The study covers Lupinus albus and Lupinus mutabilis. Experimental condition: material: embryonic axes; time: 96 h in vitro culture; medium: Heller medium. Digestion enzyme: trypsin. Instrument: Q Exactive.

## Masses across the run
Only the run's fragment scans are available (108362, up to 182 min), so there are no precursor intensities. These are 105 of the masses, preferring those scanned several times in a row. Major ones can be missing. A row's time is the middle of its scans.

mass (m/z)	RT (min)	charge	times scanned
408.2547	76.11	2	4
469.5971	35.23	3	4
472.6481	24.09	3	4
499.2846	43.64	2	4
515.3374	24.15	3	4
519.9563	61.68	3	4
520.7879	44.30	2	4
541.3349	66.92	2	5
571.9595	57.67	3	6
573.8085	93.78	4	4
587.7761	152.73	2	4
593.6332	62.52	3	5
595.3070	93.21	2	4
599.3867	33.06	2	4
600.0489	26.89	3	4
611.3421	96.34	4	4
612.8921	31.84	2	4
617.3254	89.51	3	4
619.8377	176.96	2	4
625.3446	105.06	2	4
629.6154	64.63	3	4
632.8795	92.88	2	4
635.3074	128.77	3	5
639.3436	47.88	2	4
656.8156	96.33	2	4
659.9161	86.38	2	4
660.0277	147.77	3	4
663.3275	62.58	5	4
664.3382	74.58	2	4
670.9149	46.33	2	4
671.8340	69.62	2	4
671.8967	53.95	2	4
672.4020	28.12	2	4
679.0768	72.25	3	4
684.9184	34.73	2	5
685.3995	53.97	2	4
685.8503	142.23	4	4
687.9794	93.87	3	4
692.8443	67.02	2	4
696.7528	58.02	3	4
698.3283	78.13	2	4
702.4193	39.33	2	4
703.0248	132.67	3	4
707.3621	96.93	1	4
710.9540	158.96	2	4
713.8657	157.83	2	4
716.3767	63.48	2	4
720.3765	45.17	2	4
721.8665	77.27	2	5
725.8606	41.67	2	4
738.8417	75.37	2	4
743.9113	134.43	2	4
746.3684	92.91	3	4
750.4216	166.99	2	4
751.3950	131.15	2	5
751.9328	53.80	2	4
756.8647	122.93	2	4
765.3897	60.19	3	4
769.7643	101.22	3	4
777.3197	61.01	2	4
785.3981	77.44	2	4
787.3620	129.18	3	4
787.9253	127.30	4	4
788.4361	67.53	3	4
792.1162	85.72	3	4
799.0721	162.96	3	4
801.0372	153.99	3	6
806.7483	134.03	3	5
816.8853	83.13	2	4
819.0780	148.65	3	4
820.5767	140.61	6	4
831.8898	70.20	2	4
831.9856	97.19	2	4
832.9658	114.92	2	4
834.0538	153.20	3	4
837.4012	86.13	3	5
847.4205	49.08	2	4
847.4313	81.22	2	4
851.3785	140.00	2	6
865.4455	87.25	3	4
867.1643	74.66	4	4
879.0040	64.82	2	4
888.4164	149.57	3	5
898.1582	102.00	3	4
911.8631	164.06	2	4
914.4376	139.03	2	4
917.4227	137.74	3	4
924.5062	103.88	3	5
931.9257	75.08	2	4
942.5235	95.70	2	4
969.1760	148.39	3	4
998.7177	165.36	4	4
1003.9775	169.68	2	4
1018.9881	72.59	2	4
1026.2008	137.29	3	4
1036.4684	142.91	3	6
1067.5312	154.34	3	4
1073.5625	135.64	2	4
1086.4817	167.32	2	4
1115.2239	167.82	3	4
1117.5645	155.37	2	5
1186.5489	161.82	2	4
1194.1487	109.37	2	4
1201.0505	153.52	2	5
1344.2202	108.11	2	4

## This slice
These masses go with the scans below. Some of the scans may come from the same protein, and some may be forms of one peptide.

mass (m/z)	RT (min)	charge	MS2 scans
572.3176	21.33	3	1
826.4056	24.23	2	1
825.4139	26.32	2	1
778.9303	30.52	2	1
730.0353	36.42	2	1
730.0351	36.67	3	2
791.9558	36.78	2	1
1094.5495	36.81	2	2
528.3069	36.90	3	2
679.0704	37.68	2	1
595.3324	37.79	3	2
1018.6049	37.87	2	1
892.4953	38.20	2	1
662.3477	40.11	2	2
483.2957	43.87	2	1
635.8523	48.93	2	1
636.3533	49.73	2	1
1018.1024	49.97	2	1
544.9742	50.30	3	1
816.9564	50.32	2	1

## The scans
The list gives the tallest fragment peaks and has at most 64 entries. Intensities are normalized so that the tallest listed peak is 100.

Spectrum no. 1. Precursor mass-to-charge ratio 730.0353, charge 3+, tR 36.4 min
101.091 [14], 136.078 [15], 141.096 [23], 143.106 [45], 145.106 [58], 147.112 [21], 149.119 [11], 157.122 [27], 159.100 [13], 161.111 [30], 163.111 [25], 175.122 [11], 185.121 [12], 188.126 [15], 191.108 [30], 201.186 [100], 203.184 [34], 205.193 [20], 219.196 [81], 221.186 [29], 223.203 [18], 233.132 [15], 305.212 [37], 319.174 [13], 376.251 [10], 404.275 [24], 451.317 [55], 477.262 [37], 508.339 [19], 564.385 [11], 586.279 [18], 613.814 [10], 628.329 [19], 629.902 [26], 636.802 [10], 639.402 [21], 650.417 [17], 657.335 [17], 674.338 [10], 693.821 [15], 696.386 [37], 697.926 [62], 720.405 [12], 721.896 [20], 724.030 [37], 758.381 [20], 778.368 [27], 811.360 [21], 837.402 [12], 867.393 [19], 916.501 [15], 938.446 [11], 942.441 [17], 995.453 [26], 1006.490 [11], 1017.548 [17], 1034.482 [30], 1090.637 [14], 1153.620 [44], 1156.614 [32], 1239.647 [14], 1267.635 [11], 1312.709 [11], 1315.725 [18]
Explained peaks:
  451.317 y(1) +K[+304.2054]
  639.402 y(3) +ST
  916.501 y(5) +NY
  1017.548 y(6) +T
  477.262 b(2) +[+304.2054]-GD
  778.368 b(4) +WN[+0.9840]
  1034.482 b(8)
  586.279 b(9)^2 +H
  636.802 b(10)^2 +T
  693.821 b(11)^2 +N
  1006.490 a(8)
  724.030 p-18^3
  136.078 imm. Y
  305.212 cleaved tag
Peptide candidates:
1) [+304.2054]-GDWN[+0.9840]GAGAHTNYSTK[+304.2054] | confident
Source protein: Glutamine synthetase (Lalb_Chr20g0118321, A0A6A4NUM4, Lupinus albus)

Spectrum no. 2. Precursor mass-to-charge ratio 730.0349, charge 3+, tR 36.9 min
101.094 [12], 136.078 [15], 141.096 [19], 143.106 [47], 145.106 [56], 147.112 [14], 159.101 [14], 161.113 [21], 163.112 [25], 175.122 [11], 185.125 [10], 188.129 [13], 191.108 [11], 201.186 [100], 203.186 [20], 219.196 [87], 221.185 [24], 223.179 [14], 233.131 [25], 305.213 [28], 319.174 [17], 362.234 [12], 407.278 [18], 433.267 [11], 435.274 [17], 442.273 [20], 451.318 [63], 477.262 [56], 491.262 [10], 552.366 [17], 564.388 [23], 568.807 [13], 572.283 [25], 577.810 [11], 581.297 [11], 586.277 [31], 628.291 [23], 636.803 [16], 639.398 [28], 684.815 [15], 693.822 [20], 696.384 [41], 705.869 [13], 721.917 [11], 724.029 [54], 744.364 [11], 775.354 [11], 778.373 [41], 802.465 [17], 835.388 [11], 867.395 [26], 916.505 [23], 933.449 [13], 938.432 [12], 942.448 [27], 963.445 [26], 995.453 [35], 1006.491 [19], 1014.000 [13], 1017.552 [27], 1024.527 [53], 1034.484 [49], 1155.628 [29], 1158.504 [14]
The same precursor as scan 1. The peaks in common include scan 1's b(8), b(9)^2, b(10)^2, b(11)^2, y(1), y(3), y(5) and y(6).
Explained peaks:
  451.318 y(1) +K[+304.2054]
  552.366 y(2) +T
  639.398 y(3) +S
  802.465 y(4) +Y
  916.505 y(5) +N
  1017.552 y(6) +T
  577.810 y(7)^2 +H
  705.869 y(11)^2
  362.234 b(1) +[+304.2054]-G
  477.262 b(2) +D
  778.373 b(4) +WN[+0.9840]
  835.388 b(5) +G
  963.445 b(7) +AG
  1034.484 b(8) +A
  586.277 b(9)^2 +H
  636.803 b(10)^2 +T
  693.822 b(11)^2 +N
  775.354 b(12)^2 +Y
  568.807 y(7)-18^2
  628.291 b(10)-17^2
  684.815 b(11)-18^2
  1006.491 a(8)
  724.029 p-18^3
  136.078 imm. Y
  305.213 cleaved tag
Peptide candidates:
1) [+304.2054]-GDWN[+0.9840]GAGAHTNYSTK[+304.2054] | confident
Source protein: Glutamine synthetase (Lalb_Chr20g0118321, A0A6A4NUM4, Lupinus albus)

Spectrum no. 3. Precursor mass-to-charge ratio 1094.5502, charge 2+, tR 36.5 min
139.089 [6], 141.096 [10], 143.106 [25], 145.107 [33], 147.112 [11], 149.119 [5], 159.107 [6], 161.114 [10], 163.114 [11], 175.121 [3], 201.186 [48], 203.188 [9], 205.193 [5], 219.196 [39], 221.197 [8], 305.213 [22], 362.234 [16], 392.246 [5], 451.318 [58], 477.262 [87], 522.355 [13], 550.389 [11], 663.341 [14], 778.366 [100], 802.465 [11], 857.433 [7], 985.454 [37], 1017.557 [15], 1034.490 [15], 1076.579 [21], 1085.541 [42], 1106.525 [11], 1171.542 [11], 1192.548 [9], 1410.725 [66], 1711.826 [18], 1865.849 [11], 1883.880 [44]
Same neutral mass as scan 1, in a different charge state and at about the same time. Shared peaks include scan 1's b(2), b(4), b(8), y(1) and y(6).
Explained peaks:
  451.318 y(1) +K[+304.2054]
  802.465 y(4) +YST
  1017.557 y(6) +TN
  1410.725 y(11)
  1711.826 y(13) +WN[+0.9840]
  362.234 b(1) +[+304.2054]-G
  477.262 b(2) +D
  663.341 b(3) +W
  778.366 b(4) +N[+0.9840]
  1034.490 b(8)
  1171.542 b(9) +H
  1085.541 p-18^2
  305.213 cleaved tag
Peptide candidates:
1) [+304.2054]-GDWN[+0.9840]GAGAHTNYSTK[+304.2054] | confident
Source protein: Glutamine synthetase (Lalb_Chr20g0118321, A0A6A4NUM4, Lupinus albus)

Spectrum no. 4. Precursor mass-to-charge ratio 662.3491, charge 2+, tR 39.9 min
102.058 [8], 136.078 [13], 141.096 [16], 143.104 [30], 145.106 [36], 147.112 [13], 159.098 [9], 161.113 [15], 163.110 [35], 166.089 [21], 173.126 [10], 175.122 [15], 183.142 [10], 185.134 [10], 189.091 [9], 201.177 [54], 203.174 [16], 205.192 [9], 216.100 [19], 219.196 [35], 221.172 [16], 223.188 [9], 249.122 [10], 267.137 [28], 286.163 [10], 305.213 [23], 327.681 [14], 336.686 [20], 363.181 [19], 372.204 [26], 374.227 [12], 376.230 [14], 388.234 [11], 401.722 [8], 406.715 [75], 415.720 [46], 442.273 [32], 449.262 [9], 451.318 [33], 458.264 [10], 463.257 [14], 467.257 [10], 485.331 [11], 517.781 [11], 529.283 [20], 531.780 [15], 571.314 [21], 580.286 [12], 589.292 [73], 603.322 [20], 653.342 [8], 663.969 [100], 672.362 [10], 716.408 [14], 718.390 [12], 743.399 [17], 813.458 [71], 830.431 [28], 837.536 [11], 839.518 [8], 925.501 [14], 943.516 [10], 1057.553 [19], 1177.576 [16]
Explained peaks:
  166.089 y(1) +F
  267.137 y(2) +T
  442.273 b(1) +[+304.2054]-H
  571.314 b(2) +E
  672.362 b(3) +T
  743.399 b(4) +A
  372.204 b(4)^2
  830.431 b(5) +S
  415.720 b(5)^2
  943.516 b(6) +I
  1057.553 b(7) +N
  529.283 b(7)^2
  249.122 y(2)-18
  406.715 b(5)-18^2
  925.501 b(6)-18
  463.257 b(6)-18^2
  653.342 p-18^2
  305.213 cleaved tag
Peptide candidates:
1) [+304.2054]-HETASINTF | confident
Source protein: Glutamine synthetase (Lalb_Chr20g0118321, A0A6A4NUM4, Lupinus albus)

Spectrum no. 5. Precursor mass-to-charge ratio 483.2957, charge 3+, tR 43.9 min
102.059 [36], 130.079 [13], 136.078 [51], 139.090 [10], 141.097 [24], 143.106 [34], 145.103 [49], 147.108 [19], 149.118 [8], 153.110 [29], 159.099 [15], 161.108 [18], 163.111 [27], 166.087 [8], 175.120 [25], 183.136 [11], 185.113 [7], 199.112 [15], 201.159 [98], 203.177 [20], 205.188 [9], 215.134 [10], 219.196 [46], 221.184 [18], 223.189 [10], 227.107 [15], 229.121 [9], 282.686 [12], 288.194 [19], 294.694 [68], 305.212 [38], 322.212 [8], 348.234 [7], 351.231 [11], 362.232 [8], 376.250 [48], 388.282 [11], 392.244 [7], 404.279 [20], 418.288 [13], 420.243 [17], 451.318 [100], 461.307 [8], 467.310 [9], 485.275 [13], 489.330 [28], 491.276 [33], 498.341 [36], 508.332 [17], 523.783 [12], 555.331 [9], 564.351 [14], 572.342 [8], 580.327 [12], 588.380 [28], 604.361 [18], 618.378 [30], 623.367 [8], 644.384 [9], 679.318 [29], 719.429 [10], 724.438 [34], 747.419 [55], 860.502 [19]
Explained peaks:
  451.318 y(1) +K[+304.2054]
  588.380 y(2) +H
  294.694 y(2)^2
  351.231 y(3)^2 +L
  376.250 b(1) +[+304.2054]-A
  489.330 b(2) +L
  618.378 b(3) +E
  747.419 b(4) +E
  860.502 b(5) +L
  719.429 a(4)
  724.438 p^2
  305.212 cleaved tag
Peptide candidates:
1) [+304.2054]-ALEELHK[+304.2054] | confident
Source protein: Putative methionine N(Alpha)-acetyltransferase NatB (Lalb_Chr14g0373541, A0A6A4PG92, Lupinus albus)

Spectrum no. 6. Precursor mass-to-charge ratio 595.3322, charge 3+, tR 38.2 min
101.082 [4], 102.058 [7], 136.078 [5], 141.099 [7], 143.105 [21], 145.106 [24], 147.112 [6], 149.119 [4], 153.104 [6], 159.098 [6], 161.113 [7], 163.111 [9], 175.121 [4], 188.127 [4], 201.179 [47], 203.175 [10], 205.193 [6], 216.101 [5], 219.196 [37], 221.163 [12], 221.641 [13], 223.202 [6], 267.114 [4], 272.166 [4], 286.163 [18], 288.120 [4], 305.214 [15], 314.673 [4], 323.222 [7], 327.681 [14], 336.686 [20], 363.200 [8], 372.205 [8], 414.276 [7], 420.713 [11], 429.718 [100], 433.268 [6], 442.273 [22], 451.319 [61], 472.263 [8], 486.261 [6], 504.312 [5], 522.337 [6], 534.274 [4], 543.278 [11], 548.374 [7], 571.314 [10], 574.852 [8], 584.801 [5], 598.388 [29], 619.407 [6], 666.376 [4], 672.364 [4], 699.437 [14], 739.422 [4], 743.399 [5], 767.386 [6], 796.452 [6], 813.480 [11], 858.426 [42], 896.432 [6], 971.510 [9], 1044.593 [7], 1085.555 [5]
Explained peaks:
  451.319 y(1) +K[+304.2054]
  598.388 y(2) +F
  699.437 y(3) +T
  813.480 y(4) +N
  442.273 b(1) +[+304.2054]-H
  221.641 b(1)^2
  571.314 b(2) +E
  286.163 b(2)^2
  672.364 b(3) +T
  336.686 b(3)^2
  743.399 b(4) +A
  372.205 b(4)^2
  858.426 b(5) +D
  429.718 b(5)^2
  971.510 b(6) +I
  486.261 b(6)^2
  1085.555 b(7) +N
  543.278 b(7)^2
  796.452 y(4)-17
  327.681 b(3)-18^2
  363.200 b(4)-18^2
  420.713 b(5)-18^2
  534.274 b(7)-18^2
  584.801 b(8)-18^2
  414.276 a(1)
  216.101 int. NT
  288.120 int. TAD
  305.214 cleaved tag
Peptide candidates:
1) [+304.2054]-HETADINTFK[+304.2054] | confident
Source protein: a variant or close relative of Glutamine synthetase (Lalb_Chr20g0118321, A0A6A4NUM4, Lupinus albus)

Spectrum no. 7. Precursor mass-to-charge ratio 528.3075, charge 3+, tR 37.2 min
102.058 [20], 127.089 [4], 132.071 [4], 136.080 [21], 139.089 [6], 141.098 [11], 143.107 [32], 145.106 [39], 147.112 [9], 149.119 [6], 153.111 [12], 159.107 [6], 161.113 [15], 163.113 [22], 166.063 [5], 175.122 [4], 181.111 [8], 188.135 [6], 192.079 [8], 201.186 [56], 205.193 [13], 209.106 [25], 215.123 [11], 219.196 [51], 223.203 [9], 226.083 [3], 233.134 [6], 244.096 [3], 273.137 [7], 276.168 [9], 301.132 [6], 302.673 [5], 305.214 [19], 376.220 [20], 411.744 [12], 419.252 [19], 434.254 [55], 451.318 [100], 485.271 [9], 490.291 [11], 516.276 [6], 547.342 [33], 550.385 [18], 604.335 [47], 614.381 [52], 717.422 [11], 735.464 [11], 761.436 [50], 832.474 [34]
Explained peaks:
  451.318 y(1) +K[+304.2054]
  614.381 y(2) +Y
  376.220 y(3)^2 +H
  411.744 y(4)^2 +A
  434.254 b(1) +[+304.2054]-E
  547.342 b(2) +I
  761.436 b(4) +VD
  832.474 b(5) +A
  485.271 b(6)^2 +H
  305.214 cleaved tag
Peptide candidates:
1) [+304.2054]-EIVDAHYK[+304.2054] | confident
Source protein: a variant or close relative of Glutamine synthetase (Lalb_Chr20g0118321, A0A6A4NUM4, Lupinus albus)

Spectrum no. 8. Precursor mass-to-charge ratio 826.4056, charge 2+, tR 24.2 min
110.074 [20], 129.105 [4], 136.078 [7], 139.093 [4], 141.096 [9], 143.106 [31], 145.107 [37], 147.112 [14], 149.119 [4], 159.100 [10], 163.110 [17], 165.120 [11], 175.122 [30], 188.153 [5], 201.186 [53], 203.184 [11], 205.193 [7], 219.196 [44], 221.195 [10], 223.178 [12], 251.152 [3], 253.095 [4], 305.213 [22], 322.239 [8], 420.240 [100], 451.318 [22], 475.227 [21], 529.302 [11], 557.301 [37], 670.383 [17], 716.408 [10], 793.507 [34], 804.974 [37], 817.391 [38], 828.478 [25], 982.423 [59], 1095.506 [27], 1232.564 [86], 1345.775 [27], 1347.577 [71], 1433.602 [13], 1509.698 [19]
Explained peaks:
  175.122 y(1) +R
  475.227 y(4) +GNE
  982.423 y(9)
  1095.506 y(10) +I
  1232.564 y(11) +H
  420.240 b(1) +[+304.2054]-D
  557.301 b(2) +H
  670.383 b(3) +I
  529.302 a(2)
  817.391 p-18^2
  251.152 int. HI
  136.078 imm. Y
  305.213 cleaved tag
Peptide candidates:
1) [+304.2054]-DHISAYGEGNER | likely
Source protein: Glutamine synthetase (Lalb_Chr20g0118321, A0A6A4NUM4, Lupinus albus), if the peptide is right

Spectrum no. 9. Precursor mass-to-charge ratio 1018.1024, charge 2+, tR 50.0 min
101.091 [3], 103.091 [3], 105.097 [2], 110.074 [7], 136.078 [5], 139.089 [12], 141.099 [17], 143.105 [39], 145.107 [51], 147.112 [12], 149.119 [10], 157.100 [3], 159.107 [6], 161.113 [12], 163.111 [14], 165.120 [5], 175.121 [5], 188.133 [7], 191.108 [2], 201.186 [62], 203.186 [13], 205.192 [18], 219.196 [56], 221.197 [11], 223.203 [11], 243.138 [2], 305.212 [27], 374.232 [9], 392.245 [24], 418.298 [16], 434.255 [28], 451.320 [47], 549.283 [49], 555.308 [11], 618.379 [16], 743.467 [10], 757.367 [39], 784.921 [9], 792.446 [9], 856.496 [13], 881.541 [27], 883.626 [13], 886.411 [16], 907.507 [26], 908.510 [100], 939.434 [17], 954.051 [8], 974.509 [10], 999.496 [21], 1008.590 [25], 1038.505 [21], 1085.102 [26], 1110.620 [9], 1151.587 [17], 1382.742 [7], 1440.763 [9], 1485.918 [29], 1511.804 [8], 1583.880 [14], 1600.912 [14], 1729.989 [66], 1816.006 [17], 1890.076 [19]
Explained peaks:
  451.320 y(1) +K[+304.2054]
  883.626 y(2) +K[+304.2054]
  1485.918 y(8)
  743.467 y(8)^2
  434.255 b(1) +[+304.2054]-E
  549.283 b(2) +D
  939.434 b(6)
  1038.505 b(7) +V
  1151.587 b(8) +I
  1583.880 b(9) +K[+304.2054]
  792.446 b(9)^2
  1008.590 p-18^2
  305.212 cleaved tag
Peptide candidates:
1) [+304.2054]-EDGGFEVIK[+304.2054]K[+304.2054] as its M+1 isotope | confident
Source protein: Glutamine synthetase (Lalb_Chr20g0118321, A0A6A4NUM4, Lupinus albus)

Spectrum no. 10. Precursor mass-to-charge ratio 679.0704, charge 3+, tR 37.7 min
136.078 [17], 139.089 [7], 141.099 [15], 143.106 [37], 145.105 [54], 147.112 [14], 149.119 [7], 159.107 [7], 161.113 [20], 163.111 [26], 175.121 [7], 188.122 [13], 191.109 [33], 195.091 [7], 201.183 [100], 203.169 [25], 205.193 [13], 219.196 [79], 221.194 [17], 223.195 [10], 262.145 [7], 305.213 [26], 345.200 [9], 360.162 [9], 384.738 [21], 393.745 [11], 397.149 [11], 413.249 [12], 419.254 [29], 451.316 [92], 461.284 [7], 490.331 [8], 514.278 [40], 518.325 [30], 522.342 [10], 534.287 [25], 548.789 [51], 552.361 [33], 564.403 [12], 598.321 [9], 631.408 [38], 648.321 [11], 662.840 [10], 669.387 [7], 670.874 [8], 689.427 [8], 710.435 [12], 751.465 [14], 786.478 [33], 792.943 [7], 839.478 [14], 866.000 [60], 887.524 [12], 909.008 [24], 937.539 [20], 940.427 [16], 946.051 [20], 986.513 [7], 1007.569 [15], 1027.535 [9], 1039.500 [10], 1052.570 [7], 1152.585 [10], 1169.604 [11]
Explained peaks:
  451.316 y(1) +K[+304.2054]
  751.465 y(8)^2
  419.254 b(1) +[+304.2054]-N
  534.287 b(2) +D
  648.321 b(4) +GG
  940.427 b(6) +YE
  1039.500 b(7) +V
  1152.585 b(8) +I
  792.943 b(9)^2 +K[+304.2054]
  136.078 imm. Y
  305.213 cleaved tag
Peptide candidates:
1) [+304.2054]-NDGGYEVIK[+304.2054]K[+304.2054] | confident
Source protein: a variant or close relative of Glutamine synthetase (Lalb_Chr20g0118321, A0A6A4NUM4, Lupinus albus)

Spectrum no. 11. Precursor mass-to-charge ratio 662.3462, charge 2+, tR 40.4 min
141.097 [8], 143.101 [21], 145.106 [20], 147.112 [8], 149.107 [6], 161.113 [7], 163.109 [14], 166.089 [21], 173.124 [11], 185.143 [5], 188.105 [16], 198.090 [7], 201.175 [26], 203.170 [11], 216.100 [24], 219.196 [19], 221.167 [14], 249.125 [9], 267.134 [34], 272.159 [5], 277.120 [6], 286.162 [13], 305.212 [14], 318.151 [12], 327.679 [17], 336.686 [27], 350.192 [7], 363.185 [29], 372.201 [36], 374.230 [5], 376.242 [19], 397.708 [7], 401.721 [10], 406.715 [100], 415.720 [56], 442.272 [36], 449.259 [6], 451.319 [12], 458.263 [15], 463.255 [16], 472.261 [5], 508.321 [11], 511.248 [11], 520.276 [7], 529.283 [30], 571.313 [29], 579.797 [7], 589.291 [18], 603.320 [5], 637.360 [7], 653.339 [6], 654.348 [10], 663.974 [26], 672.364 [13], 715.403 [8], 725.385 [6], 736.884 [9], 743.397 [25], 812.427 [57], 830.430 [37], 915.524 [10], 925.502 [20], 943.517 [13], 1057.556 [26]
The same precursor as scan 4. The peaks in common include that scan's b(4)^2, b(5), b(5)^2, b(6), b(7), b(7)^2, y(1) and y(2).
Explained peaks:
  166.089 y(1) +F
  267.134 y(2) +T
  442.272 b(1) +[+304.2054]-H
  571.313 b(2) +E
  672.364 b(3) +T
  743.397 b(4) +A
  372.201 b(4)^2
  830.430 b(5) +S
  415.720 b(5)^2
  943.517 b(6) +I
  472.261 b(6)^2
  1057.556 b(7) +N
  529.283 b(7)^2
  249.125 y(2)-18
  654.348 b(3)-18
  725.385 b(4)-18
  812.427 b(5)-18
  406.715 b(5)-18^2
  925.502 b(6)-18
  463.255 b(6)-18^2
  520.276 b(7)-18^2
  715.403 a(4)
  915.524 a(6)
  653.339 p-18^2
  272.159 int. ASI
  305.212 cleaved tag
Peptide candidates:
1) [+304.2054]-HETASINTF | confident
Source protein: Glutamine synthetase (Lalb_Chr20g0118321, A0A6A4NUM4, Lupinus albus)

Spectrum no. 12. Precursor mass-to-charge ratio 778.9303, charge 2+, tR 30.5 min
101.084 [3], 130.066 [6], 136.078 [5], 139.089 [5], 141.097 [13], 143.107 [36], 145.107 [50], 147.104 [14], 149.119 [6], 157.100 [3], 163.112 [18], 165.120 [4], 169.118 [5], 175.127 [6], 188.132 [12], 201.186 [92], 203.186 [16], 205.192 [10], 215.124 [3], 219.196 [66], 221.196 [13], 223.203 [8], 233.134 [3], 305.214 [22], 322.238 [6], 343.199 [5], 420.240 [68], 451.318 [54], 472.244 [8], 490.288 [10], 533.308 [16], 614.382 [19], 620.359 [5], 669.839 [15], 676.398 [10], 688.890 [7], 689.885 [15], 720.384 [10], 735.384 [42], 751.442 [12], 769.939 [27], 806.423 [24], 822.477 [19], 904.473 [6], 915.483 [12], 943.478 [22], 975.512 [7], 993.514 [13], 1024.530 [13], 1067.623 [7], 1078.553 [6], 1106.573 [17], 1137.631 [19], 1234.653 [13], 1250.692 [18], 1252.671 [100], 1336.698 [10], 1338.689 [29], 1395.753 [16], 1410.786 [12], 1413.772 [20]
Explained peaks:
  451.318 y(1) +K[+304.2054]
  614.382 y(2) +Y
  751.442 y(3) +H
  822.477 y(4) +A
  1024.530 y(6) +SD
  1137.631 y(7) +I
  420.240 b(1) +[+304.2054]-D
  620.359 b(3) +IS
  735.384 b(4) +D
  806.423 b(5) +A
  943.478 b(6) +H
  472.244 b(6)^2
  915.483 a(6)
  136.078 imm. Y
  305.214 cleaved tag
Peptide candidates:
1) [+304.2054]-DISDAHYK[+304.2054] | confident
Source protein: Glutamine synthetase (Lalb_Chr20g0118321, A0A6A4NUM4, Lupinus albus)

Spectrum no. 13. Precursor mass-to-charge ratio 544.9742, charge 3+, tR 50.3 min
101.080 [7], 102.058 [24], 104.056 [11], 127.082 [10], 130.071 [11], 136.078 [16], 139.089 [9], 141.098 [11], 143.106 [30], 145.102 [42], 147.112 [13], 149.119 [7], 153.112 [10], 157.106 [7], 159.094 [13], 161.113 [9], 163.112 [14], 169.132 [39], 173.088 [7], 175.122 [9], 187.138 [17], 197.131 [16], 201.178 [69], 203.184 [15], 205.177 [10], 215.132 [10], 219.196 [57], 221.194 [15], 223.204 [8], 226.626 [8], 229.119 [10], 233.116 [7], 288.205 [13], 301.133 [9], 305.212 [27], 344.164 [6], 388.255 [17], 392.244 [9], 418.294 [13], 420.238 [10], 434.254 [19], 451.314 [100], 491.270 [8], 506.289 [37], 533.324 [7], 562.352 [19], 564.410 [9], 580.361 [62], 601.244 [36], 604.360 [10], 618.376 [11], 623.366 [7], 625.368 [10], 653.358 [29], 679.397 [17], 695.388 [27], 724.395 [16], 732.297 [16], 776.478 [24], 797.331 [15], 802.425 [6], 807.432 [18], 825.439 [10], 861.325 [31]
Explained peaks:
  451.314 y(1) +K[+304.2054]
  580.361 y(2) +E
  695.388 y(3) +D
  392.244 b(1) +[+304.2054]-S
  506.289 b(2) +N
  653.358 b(3) +F
  724.395 b(4) +A
  825.439 b(5) +T
  562.352 y(2)-18
  807.432 b(5)-18
  625.368 a(3)
  305.212 cleaved tag
Peptide candidates:
1) [+304.2054]-SNFATLDEK[+304.2054] | confident
Source protein: Putative phosphoglycerate mutase (2,3-diphosphoglycerate-independent) (Lalb_Chr17g0336641, A0A6A4P4Q6, Lupinus albus)

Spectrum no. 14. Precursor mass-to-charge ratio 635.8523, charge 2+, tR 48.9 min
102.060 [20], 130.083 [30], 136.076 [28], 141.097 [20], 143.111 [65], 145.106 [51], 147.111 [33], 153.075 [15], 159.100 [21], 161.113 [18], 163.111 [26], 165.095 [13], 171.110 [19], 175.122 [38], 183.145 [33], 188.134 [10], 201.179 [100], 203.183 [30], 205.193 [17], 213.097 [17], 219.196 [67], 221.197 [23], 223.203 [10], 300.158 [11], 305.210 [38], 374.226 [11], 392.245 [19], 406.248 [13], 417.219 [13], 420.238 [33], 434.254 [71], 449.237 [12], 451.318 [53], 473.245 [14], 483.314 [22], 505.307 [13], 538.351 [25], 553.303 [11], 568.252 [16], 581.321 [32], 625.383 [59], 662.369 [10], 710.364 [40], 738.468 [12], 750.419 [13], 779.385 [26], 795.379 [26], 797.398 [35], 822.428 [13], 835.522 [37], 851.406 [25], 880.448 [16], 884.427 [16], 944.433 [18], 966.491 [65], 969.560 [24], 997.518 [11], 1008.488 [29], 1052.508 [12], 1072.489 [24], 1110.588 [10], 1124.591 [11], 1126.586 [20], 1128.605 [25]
Explained peaks:
  175.122 y(1) +R
  750.419 y(6)
  392.245 b(1) +[+304.2054]-S
  884.427 b(5)
  997.518 b(6) +L
  136.076 imm. Y
Peptide candidates:
1) [+304.2054]-SEAYELVR | probable
Source protein: Putative methionine N(Alpha)-acetyltransferase NatB (Lalb_Chr14g0373541, A0A6A4PG92, Lupinus albus)
Likely interfering peptide: [+304.2054]-EFESM[+15.9949]QPLSSK[+304.2054] (3+, m/z 636.34): y(1) 451.318, y(2) 538.351, y(3) 625.383, b(3) 710.364, y(4) 738.468, b(4) 797.398, y(5) 835.522, b(5) 944.433, b(6) 1072.489

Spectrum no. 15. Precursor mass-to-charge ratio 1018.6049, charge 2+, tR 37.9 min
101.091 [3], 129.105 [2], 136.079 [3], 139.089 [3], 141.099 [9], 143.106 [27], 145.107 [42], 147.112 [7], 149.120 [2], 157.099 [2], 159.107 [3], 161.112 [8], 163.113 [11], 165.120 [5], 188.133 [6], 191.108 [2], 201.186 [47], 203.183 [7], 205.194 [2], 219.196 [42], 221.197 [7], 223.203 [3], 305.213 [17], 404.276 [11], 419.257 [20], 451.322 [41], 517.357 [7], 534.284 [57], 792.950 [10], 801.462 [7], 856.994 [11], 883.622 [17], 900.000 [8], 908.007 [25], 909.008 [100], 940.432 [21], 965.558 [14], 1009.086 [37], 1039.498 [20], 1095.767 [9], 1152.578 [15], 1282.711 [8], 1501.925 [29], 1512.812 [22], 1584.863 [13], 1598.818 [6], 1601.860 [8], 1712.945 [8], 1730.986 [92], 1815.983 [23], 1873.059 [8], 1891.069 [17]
Explained peaks:
  451.322 y(1) +K[+304.2054]
  883.622 y(2) +K[+304.2054]
  1095.767 y(4) +VI
  1501.925 y(8)
  419.257 b(1) +[+304.2054]-N
  534.284 b(2) +D
  940.432 b(6)
  1039.498 b(7) +V
  1152.578 b(8) +I
  792.950 b(9)^2 +K[+304.2054]
  1009.086 p-18^2
  305.213 cleaved tag
Peptide candidates:
1) [+304.2054]-NDGGYEVIK[+304.2054]K[+304.2054] as its M+1 isotope | confident
Source protein: a variant or close relative of Glutamine synthetase (Lalb_Chr20g0118321, A0A6A4NUM4, Lupinus albus)

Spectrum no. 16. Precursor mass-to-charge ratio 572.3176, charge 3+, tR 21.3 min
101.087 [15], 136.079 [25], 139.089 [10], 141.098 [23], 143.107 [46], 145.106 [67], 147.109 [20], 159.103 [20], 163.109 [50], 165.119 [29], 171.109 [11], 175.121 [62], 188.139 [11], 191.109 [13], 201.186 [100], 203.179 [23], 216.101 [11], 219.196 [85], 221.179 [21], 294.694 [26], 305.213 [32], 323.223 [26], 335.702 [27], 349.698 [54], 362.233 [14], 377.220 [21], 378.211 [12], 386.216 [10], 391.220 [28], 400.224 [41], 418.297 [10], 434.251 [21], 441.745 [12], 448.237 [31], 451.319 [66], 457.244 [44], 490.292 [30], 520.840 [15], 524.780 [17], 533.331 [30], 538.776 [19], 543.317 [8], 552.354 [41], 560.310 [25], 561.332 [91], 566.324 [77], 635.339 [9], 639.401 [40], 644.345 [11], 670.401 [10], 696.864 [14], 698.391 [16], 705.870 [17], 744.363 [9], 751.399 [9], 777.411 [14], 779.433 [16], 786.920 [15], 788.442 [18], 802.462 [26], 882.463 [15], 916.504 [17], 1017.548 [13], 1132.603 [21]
Compared with scan 2, this peptide measures about 473.15 Da lighter. The peaks in common include scan 2's b(1), y(1), y(3), y(4), y(5) and y(6). Moved by the same mass, divided by the ion's charge: that scan's b(7) to 490.292 (b(3) here), b(8) to 561.332 (b(4) here), b(9)^2 to 349.698 (b(5)^2 here), b(10)^2 to 400.224 (b(6)^2 here), b(11)^2 to 457.244 (b(7)^2 here).
Explained peaks:
  451.319 y(1) +K[+304.2054]
  639.401 y(3) +ST
  802.462 y(4) +Y
  916.504 y(5) +N
  1017.548 y(6) +T
  362.233 b(1) +[+304.2054]-G
  490.292 b(3) +AG
  561.332 b(4) +A
  698.391 b(5) +H
  349.698 b(5)^2
  400.224 b(6)^2 +T
  457.244 b(7)^2 +N
  538.776 b(8)^2 +Y
  543.317 b(4)-18
  391.220 b(6)-18^2
  448.237 b(7)-18^2
  305.213 cleaved tag
Peptide candidates:
1) [+304.2054]-GAGAHTNYSTK[+304.2054] | confident
Source protein: Glutamine synthetase (Lalb_Chr20g0118321, A0A6A4NUM4, Lupinus albus)

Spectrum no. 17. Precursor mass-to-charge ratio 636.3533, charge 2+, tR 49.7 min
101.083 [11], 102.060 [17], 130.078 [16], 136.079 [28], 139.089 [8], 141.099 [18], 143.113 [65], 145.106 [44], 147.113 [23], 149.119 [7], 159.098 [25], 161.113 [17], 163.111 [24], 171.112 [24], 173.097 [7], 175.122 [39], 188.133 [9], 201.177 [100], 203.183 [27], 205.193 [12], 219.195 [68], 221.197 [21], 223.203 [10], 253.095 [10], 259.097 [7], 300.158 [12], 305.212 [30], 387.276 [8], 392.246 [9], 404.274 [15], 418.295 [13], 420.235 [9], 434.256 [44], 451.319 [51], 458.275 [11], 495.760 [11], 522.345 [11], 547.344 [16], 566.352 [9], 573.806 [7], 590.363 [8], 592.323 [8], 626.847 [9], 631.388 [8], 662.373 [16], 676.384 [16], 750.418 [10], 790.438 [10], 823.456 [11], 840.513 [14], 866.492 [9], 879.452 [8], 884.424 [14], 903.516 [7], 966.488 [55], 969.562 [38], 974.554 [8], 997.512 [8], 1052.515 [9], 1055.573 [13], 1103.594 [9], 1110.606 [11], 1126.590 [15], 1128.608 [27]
Explained peaks:
  175.122 y(1) +R
  387.276 y(3) +LV
  750.418 y(6) +AYE
  879.452 y(7) +E
  392.246 b(1) +[+304.2054]-S
  592.323 b(3) +EA
  884.424 b(5) +YE
  997.512 b(6) +L
  626.847 p-18^2
  305.212 cleaved tag
Peptide candidates:
1) [+304.2054]-SEAYELVR as its M+1 isotope | likely
Source protein: Putative methionine N(Alpha)-acetyltransferase NatB (Lalb_Chr14g0373541, A0A6A4PG92, Lupinus albus), if the peptide is right

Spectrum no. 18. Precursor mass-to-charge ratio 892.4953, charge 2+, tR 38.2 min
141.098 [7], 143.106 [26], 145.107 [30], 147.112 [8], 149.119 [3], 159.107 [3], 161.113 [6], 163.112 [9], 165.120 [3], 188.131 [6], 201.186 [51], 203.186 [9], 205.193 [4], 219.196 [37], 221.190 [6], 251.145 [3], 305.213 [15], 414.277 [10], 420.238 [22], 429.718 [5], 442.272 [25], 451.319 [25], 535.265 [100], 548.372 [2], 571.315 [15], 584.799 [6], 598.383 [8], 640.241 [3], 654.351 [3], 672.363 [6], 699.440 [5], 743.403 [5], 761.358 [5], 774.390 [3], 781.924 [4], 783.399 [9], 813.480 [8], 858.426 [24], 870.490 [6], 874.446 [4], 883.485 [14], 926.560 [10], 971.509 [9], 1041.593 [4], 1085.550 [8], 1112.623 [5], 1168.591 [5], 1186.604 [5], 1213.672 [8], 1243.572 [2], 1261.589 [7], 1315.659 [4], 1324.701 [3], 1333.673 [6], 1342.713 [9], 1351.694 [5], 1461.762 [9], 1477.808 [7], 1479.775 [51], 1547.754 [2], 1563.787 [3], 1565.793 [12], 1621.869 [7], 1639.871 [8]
The same neutral mass as scan 6, at another charge and at about the same time. The peaks in common include scan 6's b(5), b(5)^2, b(6), b(7), y(1), y(2), y(3) and y(4).
Explained peaks:
  451.319 y(1) +K[+304.2054]
  598.383 y(2) +F
  699.440 y(3) +T
  813.480 y(4) +N
  926.560 y(5) +I
  1041.593 y(6) +D
  1112.623 y(7) +A
  1213.672 y(8) +T
  1342.713 y(9) +E
  442.272 b(1) +[+304.2054]-H
  571.315 b(2) +E
  672.363 b(3) +T
  743.403 b(4) +A
  858.426 b(5) +D
  429.718 b(5)^2
  971.509 b(6) +I
  1085.550 b(7) +N
  1186.604 b(8) +T
  1333.673 b(9) +F
  1324.701 y(9)-18
  654.351 b(3)-18
  1168.591 b(8)-18
  584.799 b(8)-18^2
  1315.659 b(9)-18
  414.277 a(1)
  883.485 p-18^2
  305.213 cleaved tag
Peptide candidates:
1) [+304.2054]-HETADINTFK[+304.2054] | confident
Source protein: a variant or close relative of Glutamine synthetase (Lalb_Chr20g0118321, A0A6A4NUM4, Lupinus albus)

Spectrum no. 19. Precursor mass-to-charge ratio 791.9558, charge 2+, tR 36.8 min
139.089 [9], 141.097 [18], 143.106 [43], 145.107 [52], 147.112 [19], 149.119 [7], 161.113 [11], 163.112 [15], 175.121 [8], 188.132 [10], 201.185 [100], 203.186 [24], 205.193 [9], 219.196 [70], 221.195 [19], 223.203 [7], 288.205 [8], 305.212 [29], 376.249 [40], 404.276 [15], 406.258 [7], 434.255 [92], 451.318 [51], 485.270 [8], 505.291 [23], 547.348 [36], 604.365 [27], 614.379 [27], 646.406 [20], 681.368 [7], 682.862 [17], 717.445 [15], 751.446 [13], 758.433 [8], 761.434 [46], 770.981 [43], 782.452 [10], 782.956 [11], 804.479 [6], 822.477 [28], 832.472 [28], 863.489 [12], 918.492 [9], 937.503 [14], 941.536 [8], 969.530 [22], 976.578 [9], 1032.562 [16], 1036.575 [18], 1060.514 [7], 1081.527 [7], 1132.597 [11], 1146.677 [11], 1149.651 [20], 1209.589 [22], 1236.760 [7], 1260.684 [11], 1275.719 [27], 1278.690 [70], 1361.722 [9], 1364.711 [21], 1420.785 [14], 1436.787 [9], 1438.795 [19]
Same neutral mass as scan 7, in a different charge state and at about the same time. The peaks in common include scan 7's b(1), b(4), b(5), b(6)^2, y(1) and y(2).
Explained peaks:
  451.318 y(1) +K[+304.2054]
  614.379 y(2) +Y
  751.446 y(3) +H
  822.477 y(4) +A
  937.503 y(5) +D
  1036.575 y(6) +V
  1149.651 y(7) +I
  434.255 b(1) +[+304.2054]-E
  646.406 b(3) +IV
  761.434 b(4) +D
  832.472 b(5) +A
  969.530 b(6) +H
  485.270 b(6)^2
  1132.597 b(7) +Y
  406.258 a(1)
  804.479 a(5)
  941.536 a(6)
  782.956 p-18^2
  305.212 cleaved tag
Peptide candidates:
1) [+304.2054]-EIVDAHYK[+304.2054] | confident
Source protein: a variant or close relative of Glutamine synthetase (Lalb_Chr20g0118321, A0A6A4NUM4, Lupinus albus)

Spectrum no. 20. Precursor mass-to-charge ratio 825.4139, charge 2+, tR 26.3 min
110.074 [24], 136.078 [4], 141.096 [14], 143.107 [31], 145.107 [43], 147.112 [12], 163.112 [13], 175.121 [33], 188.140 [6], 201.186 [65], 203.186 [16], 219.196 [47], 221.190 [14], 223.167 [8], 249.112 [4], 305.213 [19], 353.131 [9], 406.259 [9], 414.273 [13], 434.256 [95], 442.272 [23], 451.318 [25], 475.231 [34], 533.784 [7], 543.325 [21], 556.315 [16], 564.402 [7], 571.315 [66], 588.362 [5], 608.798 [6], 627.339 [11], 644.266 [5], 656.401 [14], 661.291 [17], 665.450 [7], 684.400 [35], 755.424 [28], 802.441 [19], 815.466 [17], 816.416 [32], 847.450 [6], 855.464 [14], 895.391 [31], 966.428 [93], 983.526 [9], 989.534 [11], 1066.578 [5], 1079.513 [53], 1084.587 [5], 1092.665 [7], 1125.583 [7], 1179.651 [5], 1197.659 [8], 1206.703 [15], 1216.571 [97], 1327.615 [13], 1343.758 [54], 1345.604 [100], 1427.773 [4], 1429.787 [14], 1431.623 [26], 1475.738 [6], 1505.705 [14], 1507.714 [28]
Explained peaks:
  175.121 y(1) +R
  475.231 y(4) +GNE
  661.291 y(6) +GE
  895.391 y(8) +AY
  966.428 y(9) +A
  1079.513 y(10) +I
  1216.571 y(11) +H
  434.256 b(1) +[+304.2054]-E
  571.315 b(2) +H
  684.400 b(3) +I
  989.534 b(6) +AAY
  644.266 y(6)-17
  406.259 a(1)
  543.325 a(2)
  656.401 a(3)
  816.416 p-18^2
  136.078 imm. Y
  305.213 cleaved tag
Peptide candidates:
1) [+304.2054]-EHIAAYGEGNER | confident
Source protein: a variant or close relative of Glutamine synthetase (Lalb_Chr20g0118321, A0A6A4NUM4, Lupinus albus)
Likely interfering peptide: [+304.2054]-HNAEVQTLK[+304.2054] (2+, m/z 824.49): y(1) 451.318, b(2) 556.315, y(2) 564.402, y(3) 665.450, b(5) 855.464, b(6) 983.526, y(7) 1092.665, b(8) 1197.659, y(8) 1206.703

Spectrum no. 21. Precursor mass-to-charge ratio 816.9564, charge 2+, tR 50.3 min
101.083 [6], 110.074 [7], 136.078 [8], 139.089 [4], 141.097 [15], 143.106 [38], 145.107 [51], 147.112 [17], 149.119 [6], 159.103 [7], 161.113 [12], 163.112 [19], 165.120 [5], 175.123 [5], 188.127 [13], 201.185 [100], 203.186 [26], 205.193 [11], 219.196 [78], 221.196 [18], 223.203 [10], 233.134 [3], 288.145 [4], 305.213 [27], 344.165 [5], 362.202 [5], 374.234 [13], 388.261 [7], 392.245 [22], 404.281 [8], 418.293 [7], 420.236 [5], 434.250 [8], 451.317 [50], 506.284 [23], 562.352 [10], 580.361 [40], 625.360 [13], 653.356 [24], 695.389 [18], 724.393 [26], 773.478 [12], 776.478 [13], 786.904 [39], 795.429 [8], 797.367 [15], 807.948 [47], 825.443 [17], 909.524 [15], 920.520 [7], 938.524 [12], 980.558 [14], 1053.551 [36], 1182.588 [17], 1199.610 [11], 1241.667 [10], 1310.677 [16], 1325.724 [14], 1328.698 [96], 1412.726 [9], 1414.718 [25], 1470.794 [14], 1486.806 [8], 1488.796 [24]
Same neutral mass as scan 13, in a different charge state and at about the same time. Recurring here: that scan's b(1), b(2), b(3), b(4), b(5), y(1), y(2) and y(3).
Explained peaks:
  451.317 y(1) +K[+304.2054]
  580.361 y(2) +E
  695.389 y(3) +D
  909.524 y(5) +TL
  980.558 y(6) +A
  1241.667 y(8) +NF
  392.245 b(1) +[+304.2054]-S
  506.284 b(2) +N
  653.356 b(3) +F
  724.393 b(4) +A
  825.443 b(5) +T
  938.524 b(6) +L
  1053.551 b(7) +D
  1182.588 b(8) +E
  562.352 y(2)-18
  920.520 b(6)-18
  625.360 a(3)
  807.948 p-18^2
  305.213 cleaved tag
Peptide candidates:
1) [+304.2054]-SNFATLDEK[+304.2054] | confident
Source protein: Putative phosphoglycerate mutase (2,3-diphosphoglycerate-independent) (Lalb_Chr17g0336641, A0A6A4P4Q6, Lupinus albus)

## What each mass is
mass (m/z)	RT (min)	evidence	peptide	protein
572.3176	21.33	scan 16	[+304.2054]-GAGAHTNYSTK[+304.2054]	Glutamine synthetase (A0A6A4NUM4)
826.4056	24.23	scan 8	[+304.2054]-DHISAYGEGNER (uncertain)	Glutamine synthetase (A0A6A4NUM4), if the peptide is right
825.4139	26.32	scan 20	[+304.2054]-EHIAAYGEGNER	a variant or close relative of Glutamine synthetase (A0A6A4NUM4)
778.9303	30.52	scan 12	[+304.2054]-DISDAHYK[+304.2054]	Glutamine synthetase (A0A6A4NUM4)
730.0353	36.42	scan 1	[+304.2054]-GDWN[+0.9840]GAGAHTNYSTK[+304.2054]	Glutamine synthetase (A0A6A4NUM4)
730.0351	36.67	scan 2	[+304.2054]-GDWN[+0.9840]GAGAHTNYSTK[+304.2054]	Glutamine synthetase (A0A6A4NUM4)
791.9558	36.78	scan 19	[+304.2054]-EIVDAHYK[+304.2054]	a variant or close relative of Glutamine synthetase (A0A6A4NUM4)
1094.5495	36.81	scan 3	[+304.2054]-GDWN[+0.9840]GAGAHTNYSTK[+304.2054]	Glutamine synthetase (A0A6A4NUM4)
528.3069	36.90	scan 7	[+304.2054]-EIVDAHYK[+304.2054]	a variant or close relative of Glutamine synthetase (A0A6A4NUM4)
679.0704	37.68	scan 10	[+304.2054]-NDGGYEVIK[+304.2054]K[+304.2054]	a variant or close relative of Glutamine synthetase (A0A6A4NUM4)
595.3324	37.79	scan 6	[+304.2054]-HETADINTFK[+304.2054]	a variant or close relative of Glutamine synthetase (A0A6A4NUM4)
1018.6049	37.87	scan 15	[+304.2054]-NDGGYEVIK[+304.2054]K[+304.2054] as its M+1 isotope	a variant or close relative of Glutamine synthetase (A0A6A4NUM4)
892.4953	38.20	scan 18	[+304.2054]-HETADINTFK[+304.2054]	a variant or close relative of Glutamine synthetase (A0A6A4NUM4)
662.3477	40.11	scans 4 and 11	[+304.2054]-HETASINTF	Glutamine synthetase (A0A6A4NUM4)
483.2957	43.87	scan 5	[+304.2054]-ALEELHK[+304.2054]	Putative methionine N(Alpha)-acetyltransferase NatB (A0A6A4PG92)
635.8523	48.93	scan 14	[+304.2054]-SEAYELVR	Putative methionine N(Alpha)-acetyltransferase NatB (A0A6A4PG92)
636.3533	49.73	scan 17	[+304.2054]-SEAYELVR as its M+1 isotope (uncertain)	Putative methionine N(Alpha)-acetyltransferase NatB (A0A6A4PG92), if the peptide is right
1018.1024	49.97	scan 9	[+304.2054]-EDGGFEVIK[+304.2054]K[+304.2054] as its M+1 isotope	Glutamine synthetase (A0A6A4NUM4)
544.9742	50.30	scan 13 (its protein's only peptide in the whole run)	[+304.2054]-SNFATLDEK[+304.2054]	Putative phosphoglycerate mutase (2,3-diphosphoglycerate-independent) (A0A6A4P4Q6) (rests on one peptide)
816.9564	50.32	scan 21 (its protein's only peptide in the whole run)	[+304.2054]-SNFATLDEK[+304.2054]	Putative phosphoglycerate mutase (2,3-diphosphoglycerate-independent) (A0A6A4P4Q6) (rests on one peptide)

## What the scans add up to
- Scans 1, 2, 3, 4, 6, 7, 9, 10, 11, 12, 15, 16, 18, 19 and 20: 9 peptides of Glutamine synthetase (Lalb_Chr20g0118321, A0A6A4NUM4, Lupinus albus) or of its close relatives. Scan 8 may belong here too.
- Scans 5 and 14: 2 peptides of Putative methionine N(Alpha)-acetyltransferase NatB (Lalb_Chr14g0373541, A0A6A4PG92, Lupinus albus). These scans cover residues 60-67 and 208-214 of its 904 residues. Scan 17 may belong here too.